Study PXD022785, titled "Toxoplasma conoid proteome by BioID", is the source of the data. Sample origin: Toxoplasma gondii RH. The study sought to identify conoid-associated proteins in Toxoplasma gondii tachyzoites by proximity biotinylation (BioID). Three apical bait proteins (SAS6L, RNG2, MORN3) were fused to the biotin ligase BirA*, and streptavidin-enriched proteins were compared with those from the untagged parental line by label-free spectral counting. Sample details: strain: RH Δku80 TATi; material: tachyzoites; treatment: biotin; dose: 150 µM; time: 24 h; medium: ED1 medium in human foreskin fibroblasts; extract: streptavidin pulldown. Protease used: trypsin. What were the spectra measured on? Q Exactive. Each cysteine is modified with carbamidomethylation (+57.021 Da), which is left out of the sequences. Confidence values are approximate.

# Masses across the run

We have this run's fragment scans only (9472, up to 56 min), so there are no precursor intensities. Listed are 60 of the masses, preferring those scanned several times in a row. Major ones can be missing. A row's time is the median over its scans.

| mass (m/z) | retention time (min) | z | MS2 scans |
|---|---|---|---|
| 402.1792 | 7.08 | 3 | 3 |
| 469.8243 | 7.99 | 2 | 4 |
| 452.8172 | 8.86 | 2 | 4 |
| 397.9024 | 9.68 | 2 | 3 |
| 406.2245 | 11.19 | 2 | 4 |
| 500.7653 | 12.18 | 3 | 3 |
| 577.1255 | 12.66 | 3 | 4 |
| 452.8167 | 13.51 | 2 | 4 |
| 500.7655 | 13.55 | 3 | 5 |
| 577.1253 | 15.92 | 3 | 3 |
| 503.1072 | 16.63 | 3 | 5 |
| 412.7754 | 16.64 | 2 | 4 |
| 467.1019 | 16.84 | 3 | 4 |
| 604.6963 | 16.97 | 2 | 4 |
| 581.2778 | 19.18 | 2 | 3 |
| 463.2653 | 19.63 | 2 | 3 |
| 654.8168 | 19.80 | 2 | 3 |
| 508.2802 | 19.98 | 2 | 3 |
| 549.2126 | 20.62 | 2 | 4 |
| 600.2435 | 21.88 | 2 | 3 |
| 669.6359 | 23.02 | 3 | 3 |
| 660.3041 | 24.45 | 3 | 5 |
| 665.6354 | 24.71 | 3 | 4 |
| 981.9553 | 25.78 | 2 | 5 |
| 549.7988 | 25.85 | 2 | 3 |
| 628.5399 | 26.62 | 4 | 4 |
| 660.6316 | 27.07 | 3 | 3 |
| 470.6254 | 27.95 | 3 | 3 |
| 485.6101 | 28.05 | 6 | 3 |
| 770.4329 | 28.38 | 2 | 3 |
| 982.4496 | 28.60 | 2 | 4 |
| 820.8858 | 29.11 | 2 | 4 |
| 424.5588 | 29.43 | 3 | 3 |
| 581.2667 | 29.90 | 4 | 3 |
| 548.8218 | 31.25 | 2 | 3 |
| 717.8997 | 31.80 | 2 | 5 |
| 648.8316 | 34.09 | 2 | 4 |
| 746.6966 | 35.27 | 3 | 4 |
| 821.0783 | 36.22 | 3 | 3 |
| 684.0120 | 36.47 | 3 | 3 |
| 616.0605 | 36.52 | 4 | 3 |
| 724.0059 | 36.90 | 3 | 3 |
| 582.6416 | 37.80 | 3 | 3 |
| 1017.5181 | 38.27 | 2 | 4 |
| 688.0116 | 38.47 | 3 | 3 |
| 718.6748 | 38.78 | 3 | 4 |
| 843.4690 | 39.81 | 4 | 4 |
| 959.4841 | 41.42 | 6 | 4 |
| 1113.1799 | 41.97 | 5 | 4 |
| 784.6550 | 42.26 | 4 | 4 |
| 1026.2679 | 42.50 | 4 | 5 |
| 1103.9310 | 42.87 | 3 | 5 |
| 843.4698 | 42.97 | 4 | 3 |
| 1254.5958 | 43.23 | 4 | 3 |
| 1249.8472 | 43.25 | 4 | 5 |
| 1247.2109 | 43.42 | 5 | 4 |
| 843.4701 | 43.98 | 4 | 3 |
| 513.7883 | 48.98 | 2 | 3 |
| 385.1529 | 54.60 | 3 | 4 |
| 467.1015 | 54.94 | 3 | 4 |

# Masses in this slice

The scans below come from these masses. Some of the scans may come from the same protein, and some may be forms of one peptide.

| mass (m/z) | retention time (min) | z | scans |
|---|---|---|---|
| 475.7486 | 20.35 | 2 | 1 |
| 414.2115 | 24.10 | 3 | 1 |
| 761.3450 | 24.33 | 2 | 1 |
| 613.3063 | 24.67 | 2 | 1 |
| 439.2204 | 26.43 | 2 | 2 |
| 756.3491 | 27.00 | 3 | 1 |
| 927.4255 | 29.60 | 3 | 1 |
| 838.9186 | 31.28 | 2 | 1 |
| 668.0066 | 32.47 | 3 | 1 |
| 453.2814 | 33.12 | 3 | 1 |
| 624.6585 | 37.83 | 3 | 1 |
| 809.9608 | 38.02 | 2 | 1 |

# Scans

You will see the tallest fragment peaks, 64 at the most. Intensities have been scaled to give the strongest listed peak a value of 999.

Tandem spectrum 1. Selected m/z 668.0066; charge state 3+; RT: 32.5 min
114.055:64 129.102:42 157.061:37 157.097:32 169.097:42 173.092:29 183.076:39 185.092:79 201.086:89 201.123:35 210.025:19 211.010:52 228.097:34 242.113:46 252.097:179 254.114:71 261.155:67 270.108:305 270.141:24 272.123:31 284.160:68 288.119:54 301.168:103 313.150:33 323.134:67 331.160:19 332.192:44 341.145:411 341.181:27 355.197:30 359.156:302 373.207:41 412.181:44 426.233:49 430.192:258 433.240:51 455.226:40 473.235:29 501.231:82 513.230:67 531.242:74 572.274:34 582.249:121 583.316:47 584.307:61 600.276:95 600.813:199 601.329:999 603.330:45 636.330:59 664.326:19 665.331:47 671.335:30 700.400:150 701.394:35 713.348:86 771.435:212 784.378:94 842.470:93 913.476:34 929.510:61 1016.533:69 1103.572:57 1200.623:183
Identified fragments: 261.155 -> y2, 332.192 -> y3, 433.240 -> y4, 601.329 -> y6, 301.168 -> y6^2, 700.400 -> y7, 771.435 -> y8, 842.470 -> y9, 929.510 -> y10, 1016.533 -> y11, 1103.572 -> y12, 1200.623 -> y13, 600.813 -> y13^2, 636.330 -> y14^2, 114.055 -> b1, 201.086 -> b2, 288.119 -> b3, 359.156 -> b4, 430.192 -> b5, 531.242 -> b6, 129.102 -> y1-H2O, 583.316 -> y6-H2O, 584.307 -> y6-NH3, 183.076 -> b2-H2O, 270.108 -> b3-H2O, 341.145 -> b4-H2O, 412.181 -> b5-H2O, 513.230 -> b6-H2O, 713.348 -> b8-H2O, 784.378 -> b9-H2O, 173.092 -> a2, 331.160 -> a4, 157.097 -> int PS-CO, 169.097 -> int AP, 185.092 -> int PS, 201.123 -> int SL, 254.114 -> int PSS-H2O, 272.123 -> int PSS, 341.181 -> int PATA, 373.207 -> int ATSL, 455.226 -> int PATAN, 501.231 -> int PSSSAA
Peptide: [Acetyl]-ASSAATSLAPSSSAAVPATANK
Match probability: 0.99
Protein: Mitochondrial carrier domain-containing protein (BN1205_039580, B6KP76)

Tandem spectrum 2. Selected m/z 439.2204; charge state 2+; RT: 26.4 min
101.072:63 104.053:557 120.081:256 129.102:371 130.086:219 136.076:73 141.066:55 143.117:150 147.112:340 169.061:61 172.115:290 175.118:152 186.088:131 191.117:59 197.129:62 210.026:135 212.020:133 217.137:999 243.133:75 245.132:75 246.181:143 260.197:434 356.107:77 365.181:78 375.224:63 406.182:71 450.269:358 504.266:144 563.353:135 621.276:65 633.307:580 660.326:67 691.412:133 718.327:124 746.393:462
Identified fragments: 147.112 -> y1, 260.197 -> y2, 375.224 -> y3, 504.266 -> y4, 633.307 -> y5, 746.393 -> y6, 245.132 -> b2, 129.102 -> y1-H2O, 130.086 -> y1-NH3, 217.137 -> a2, 243.133 -> int LE, 104.053 -> immonium M
Peptide: MLEEDLK
Match probability: 0.99
Protein: ABC transporter, putative (BN1205_037500, B9Q0D3)

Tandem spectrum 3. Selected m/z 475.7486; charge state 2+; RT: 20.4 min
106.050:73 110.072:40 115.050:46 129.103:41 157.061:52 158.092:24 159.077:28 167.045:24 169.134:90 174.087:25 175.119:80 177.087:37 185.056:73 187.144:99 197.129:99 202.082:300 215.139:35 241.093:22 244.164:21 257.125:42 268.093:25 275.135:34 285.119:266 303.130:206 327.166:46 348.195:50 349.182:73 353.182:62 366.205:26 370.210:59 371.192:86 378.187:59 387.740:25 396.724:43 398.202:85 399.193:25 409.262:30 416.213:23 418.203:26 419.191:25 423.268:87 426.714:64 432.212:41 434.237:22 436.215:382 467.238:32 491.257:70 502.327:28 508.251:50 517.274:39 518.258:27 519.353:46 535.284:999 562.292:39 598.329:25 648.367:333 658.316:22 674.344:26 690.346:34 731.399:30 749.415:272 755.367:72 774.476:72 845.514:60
Identified fragments: 175.119 -> y1, 349.182 -> y3, 436.215 -> y4, 535.284 -> y5, 648.367 -> y6, 749.415 -> y7, 202.082 -> b2, 303.130 -> b3, 416.213 -> b4, 158.092 -> y1-NH3, 418.203 -> y4-H2O, 419.191 -> y4-NH3, 517.274 -> y5-H2O, 518.258 -> y5-NH3, 731.399 -> y7-H2O, 366.205 -> y7-H2O^2, 185.056 -> b2-NH3, 285.119 -> b3-H2O, 398.202 -> b4-H2O, 174.087 -> a2, 275.135 -> a3, 467.238 -> parent-NH3^2, 187.144 -> int TI-CO, 197.129 -> int TI-H2O, 215.139 -> int TI
Peptide: SNTIVSSSR
Match probability: 0.99
Protein: Guanine nucleotide-binding protein (BN1205_037410, A0A0F7VB49)

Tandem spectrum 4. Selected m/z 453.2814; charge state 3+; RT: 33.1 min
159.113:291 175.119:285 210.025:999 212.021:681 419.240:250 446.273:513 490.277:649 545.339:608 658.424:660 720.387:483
Identified fragments: 175.119 -> y1, 446.273 -> y4, 545.339 -> y5, 658.424 -> y6, 419.240 -> b4, 490.277 -> b5
Peptide: HAPIAPLLVTGLR
Match probability: 0.99
Protein: Protein-serine/threonine kinase (BN1205_070170, A0A125YN93)

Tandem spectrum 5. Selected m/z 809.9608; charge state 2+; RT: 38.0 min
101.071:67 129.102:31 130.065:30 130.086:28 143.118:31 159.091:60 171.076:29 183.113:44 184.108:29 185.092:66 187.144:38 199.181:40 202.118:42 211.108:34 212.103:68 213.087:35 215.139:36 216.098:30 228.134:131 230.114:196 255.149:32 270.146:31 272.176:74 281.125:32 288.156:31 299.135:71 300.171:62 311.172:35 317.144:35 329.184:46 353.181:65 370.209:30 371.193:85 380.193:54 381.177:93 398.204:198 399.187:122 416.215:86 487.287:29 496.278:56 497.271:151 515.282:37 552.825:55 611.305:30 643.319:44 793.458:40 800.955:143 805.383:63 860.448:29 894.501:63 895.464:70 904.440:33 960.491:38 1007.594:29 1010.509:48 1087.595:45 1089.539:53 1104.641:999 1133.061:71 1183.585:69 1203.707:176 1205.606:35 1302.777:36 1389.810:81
Identified fragments: 793.458 -> y6, 894.501 -> y7, 1007.594 -> y8, 1104.641 -> y9, 552.825 -> y9^2, 1203.707 -> y10, 1302.777 -> y11, 1389.810 -> y12, 230.114 -> b2, 317.144 -> b3, 416.215 -> b4, 515.282 -> b5, 212.103 -> b2-H2O, 213.087 -> b2-NH3, 299.135 -> b3-H2O, 398.204 -> b4-H2O, 399.187 -> b4-NH3, 497.271 -> b5-H2O, 101.071 -> a1, 202.118 -> a2, 487.287 -> a5, 800.955 -> parent-H2O^2, 187.144 -> int LT-CO, 215.139 -> int LT, 270.146 -> int TSV-H2O, 288.156 -> int TSV
Peptide: QTSVVPLTYLQTLR
Match probability: 0.99
Protein: Mitochondrial carrier domain-containing protein (BN1205_039580, B6KP76)

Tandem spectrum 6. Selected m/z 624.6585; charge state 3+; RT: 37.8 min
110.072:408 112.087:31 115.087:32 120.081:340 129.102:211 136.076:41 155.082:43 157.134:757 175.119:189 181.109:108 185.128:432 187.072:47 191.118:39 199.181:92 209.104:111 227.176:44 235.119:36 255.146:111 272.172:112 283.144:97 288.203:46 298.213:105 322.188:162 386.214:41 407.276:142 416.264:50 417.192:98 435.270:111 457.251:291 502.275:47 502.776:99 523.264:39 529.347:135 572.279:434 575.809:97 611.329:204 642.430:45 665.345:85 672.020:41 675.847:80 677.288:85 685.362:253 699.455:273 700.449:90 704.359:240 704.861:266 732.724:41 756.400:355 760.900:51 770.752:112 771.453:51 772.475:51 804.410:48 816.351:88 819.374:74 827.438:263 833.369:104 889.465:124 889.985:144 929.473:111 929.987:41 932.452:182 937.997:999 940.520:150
Identified fragments: 175.119 -> y1, 272.172 -> y2, 386.214 -> y3, 457.251 -> y4, 572.279 -> y5, 685.362 -> y6, 756.400 -> y7, 827.438 -> y8, 940.520 -> y9, 677.288 -> b7, 932.452 -> b10, 255.146 -> y2-NH3, 816.351 -> b9-NH3, 112.087 -> immonium R-NH3, 120.081 -> immonium F
Peptide: FGDTAANVGVLAALDANPR
Match probability: 0.99
Protein: Mitochondrial carrier domain-containing protein (BN1205_039580, B6KP76)

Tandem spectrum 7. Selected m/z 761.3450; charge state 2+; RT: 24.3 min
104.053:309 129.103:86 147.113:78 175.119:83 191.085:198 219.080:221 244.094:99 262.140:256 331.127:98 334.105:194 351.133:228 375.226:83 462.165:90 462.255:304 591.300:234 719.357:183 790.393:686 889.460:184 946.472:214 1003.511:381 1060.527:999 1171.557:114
Identified fragments: 147.113 -> y1, 262.140 -> y2, 375.226 -> y3, 462.255 -> y4, 591.300 -> y5, 719.357 -> y6, 790.393 -> y7, 889.460 -> y8, 946.472 -> y9, 1003.511 -> y10, 1060.527 -> y11, 219.080 -> b2, 334.105 -> b3, 462.165 -> b4, 129.103 -> y1-H2O, 1171.557 -> y12-NH3, 191.085 -> a2, 244.094 -> int DQ, 331.127 -> int SDQ, 104.053 -> immonium M
Peptide: MSDQGGGVAQESIDK
Match probability: 0.99
Protein: Protein-serine/threonine kinase (BN1205_070170, A0A125YN93)

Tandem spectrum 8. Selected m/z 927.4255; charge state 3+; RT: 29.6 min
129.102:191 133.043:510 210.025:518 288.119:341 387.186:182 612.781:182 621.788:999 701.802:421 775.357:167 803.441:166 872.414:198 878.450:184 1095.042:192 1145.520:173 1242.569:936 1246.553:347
Identified fragments: no ion series assigned
Peptide: unknown

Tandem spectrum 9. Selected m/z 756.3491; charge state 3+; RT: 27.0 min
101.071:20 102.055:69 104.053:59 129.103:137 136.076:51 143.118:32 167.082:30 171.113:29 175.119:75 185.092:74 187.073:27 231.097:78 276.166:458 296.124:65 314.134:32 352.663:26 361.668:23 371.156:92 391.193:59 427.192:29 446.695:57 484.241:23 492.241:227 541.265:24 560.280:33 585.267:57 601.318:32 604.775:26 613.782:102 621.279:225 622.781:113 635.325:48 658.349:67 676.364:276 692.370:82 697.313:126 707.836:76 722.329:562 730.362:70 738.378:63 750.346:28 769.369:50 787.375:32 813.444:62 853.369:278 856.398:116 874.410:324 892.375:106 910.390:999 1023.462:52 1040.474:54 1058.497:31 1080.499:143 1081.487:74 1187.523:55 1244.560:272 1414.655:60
Identified fragments: 175.119 -> y1, 276.166 -> y2, 391.193 -> y3, 492.241 -> y4, 621.279 -> y5, 722.329 -> y6, 361.668 -> y6^2, 853.369 -> y7, 427.192 -> y7^2, 910.390 -> y8, 1023.462 -> y9, 1080.499 -> y10, 697.313 -> y13^2, 601.318 -> b5, 730.362 -> b6, 787.375 -> b7, 874.410 -> b8, 1058.497 -> b10, 1187.523 -> b11, 1244.560 -> b12, 622.781 -> b12^2, 1414.655 -> b14, 707.836 -> b14^2, 352.663 -> y6-H2O^2, 892.375 -> y8-H2O, 446.695 -> y8-H2O^2, 769.369 -> b7-H2O, 856.398 -> b8-H2O, 1040.474 -> b10-H2O, 585.267 -> b11-H2O^2, 613.782 -> b12-H2O^2, 750.346 -> parent-H2O^3, 143.118 -> int GL-CO, 167.082 -> int SP-H2O, 171.113 -> int GL, 185.092 -> int SP, 231.097 -> int ET, 296.124 -> int PSE-H2O, 314.134 -> int PSE, 371.156 -> int EGSP, 484.241 -> int PSEGL, 102.055 -> immonium E, 104.053 -> immonium M
Peptide: KLETEEGSPSEGLGMTETDTR
Match probability: 0.99
Protein: Protein-serine/threonine kinase (BN1205_070170, A0A125YN93)

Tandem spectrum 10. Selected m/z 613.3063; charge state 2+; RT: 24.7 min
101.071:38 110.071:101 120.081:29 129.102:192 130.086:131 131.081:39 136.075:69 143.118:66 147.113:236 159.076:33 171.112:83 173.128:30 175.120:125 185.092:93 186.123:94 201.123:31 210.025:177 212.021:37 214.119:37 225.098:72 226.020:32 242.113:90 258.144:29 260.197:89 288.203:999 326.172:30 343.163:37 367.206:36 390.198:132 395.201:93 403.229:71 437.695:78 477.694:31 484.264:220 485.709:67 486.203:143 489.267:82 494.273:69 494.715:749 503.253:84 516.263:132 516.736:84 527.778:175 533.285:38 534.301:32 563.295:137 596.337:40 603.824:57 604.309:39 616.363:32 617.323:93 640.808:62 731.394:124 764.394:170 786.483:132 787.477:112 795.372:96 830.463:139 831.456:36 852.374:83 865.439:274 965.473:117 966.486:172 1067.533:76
Identified fragments: 147.113 -> y1, 390.198 -> y3, 489.267 -> y4, 617.323 -> y5, 764.394 -> y6, 865.439 -> y7, 966.486 -> y8, 1067.533 -> y9, 159.076 -> b2, 129.102 -> y1-H2O, 130.086 -> y1-NH3, 258.144 -> y2-H2O, 242.113 -> b3-H2O, 343.163 -> b4-H2O, 131.081 -> a2, 101.071 -> immonium Q, 120.081 -> immonium F
Peptide: GTTTTFQVNEK
Match probability: 0.99
Protein: Lipoyl synthase, apicoplast (lipA, Q86G50)

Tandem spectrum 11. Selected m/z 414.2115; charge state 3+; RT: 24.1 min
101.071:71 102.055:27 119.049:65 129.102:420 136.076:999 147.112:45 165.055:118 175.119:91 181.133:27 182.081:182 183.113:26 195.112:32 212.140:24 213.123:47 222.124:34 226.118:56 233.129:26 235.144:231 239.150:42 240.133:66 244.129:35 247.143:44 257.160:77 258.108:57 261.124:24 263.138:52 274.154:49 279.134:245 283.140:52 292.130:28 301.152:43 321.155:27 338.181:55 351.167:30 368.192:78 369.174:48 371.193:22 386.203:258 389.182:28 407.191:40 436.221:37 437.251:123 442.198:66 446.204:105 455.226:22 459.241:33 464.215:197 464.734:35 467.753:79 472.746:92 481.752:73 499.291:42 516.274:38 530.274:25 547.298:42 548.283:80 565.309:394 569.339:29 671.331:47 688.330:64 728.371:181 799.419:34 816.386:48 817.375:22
Identified fragments: no ion series assigned
Peptide: no confident match

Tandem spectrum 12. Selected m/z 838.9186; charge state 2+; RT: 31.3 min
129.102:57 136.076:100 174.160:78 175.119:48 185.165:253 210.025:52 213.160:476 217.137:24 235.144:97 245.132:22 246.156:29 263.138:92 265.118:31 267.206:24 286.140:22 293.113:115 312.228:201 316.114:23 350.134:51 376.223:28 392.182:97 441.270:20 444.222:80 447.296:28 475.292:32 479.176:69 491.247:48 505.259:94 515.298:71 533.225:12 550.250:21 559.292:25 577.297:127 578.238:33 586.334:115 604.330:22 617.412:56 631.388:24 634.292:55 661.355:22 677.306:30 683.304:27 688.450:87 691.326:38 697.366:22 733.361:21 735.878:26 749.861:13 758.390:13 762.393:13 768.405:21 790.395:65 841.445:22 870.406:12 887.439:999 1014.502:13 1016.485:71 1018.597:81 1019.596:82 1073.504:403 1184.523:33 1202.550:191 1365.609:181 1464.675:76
Identified fragments: 175.119 -> y1, 246.156 -> y2, 505.259 -> y4, 634.292 -> y5, 733.361 -> y6, 444.222 -> y8^2, 1016.485 -> y9, 1073.504 -> y10, 1202.550 -> y11, 1365.609 -> y12, 683.304 -> y12^2, 1464.675 -> y13, 213.160 -> b2, 312.228 -> b3, 475.292 -> b4, 604.330 -> b5, 661.355 -> b6, 790.395 -> b7, 887.439 -> b8, 870.406 -> y8-NH3, 1184.523 -> y11-H2O, 586.334 -> b5-H2O, 185.165 -> a2, 447.296 -> a4, 235.144 -> int VY-CO, 263.138 -> int VY, 265.118 -> int YE-CO, 286.140 -> int GVE, 293.113 -> int YE, 316.114 -> int EGE, 350.134 -> int YEG, 376.223 -> int IVY, 392.182 -> int VYE, 479.176 -> int YEGE, 136.076 -> immonium Y
Peptide: VIVYEGEPGVECVAR
Match probability: 0.99
Protein: ABC transporter, putative (BN1205_037500, B9Q0D3)

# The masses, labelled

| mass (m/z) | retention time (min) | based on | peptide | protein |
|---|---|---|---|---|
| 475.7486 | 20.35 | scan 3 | SNTIVSSSR | Guanine nucleotide-binding protein (A0A0F7VB49) |
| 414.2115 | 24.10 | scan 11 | unknown | - |
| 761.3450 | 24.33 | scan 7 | MSDQGGGVAQESIDK | Protein-serine/threonine kinase (A0A125YN93) |
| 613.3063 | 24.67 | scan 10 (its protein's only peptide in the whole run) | GTTTTFQVNEK | lipA (rests on one peptide) |
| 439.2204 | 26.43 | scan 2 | MLEEDLK | ABC transporter, putative (B9Q0D3) |
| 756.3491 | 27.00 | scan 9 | KLETEEGSPSEGLGMTETDTR | Protein-serine/threonine kinase (A0A125YN93) |
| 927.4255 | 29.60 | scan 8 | unknown | - |
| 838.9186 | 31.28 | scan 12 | VIVYEGEPGVECVAR | ABC transporter, putative (B9Q0D3) |
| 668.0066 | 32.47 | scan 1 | [Acetyl]-ASSAATSLAPSSSAAVPATANK | Mitochondrial carrier domain-containing protein (B6KP76) |
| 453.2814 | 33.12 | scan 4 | HAPIAPLLVTGLR | Protein-serine/threonine kinase (A0A125YN93) |
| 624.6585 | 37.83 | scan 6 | FGDTAANVGVLAALDANPR | Mitochondrial carrier domain-containing protein (B6KP76) |
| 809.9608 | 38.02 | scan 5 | QTSVVPLTYLQTLR | Mitochondrial carrier domain-containing protein (B6KP76) |

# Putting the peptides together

- Scans 1, 5 and 6: 3 peptides of Mitochondrial carrier domain-containing protein (BN1205_039580, B6KP76). These scans cover residues 2-23, 109-127 and 252-265 of its 310 residues.
- Scans 2 and 12: 2 peptides of ABC transporter, putative (BN1205_037500, B9Q0D3). These scans cover residues 170-176 and 545-559 of its 613 residues.
- Scans 4, 7 and 9: 3 peptides of Protein-serine/threonine kinase (BN1205_070170, A0A125YN93). These scans cover residues 308-320, 518-532 and 626-646 of its 756 residues.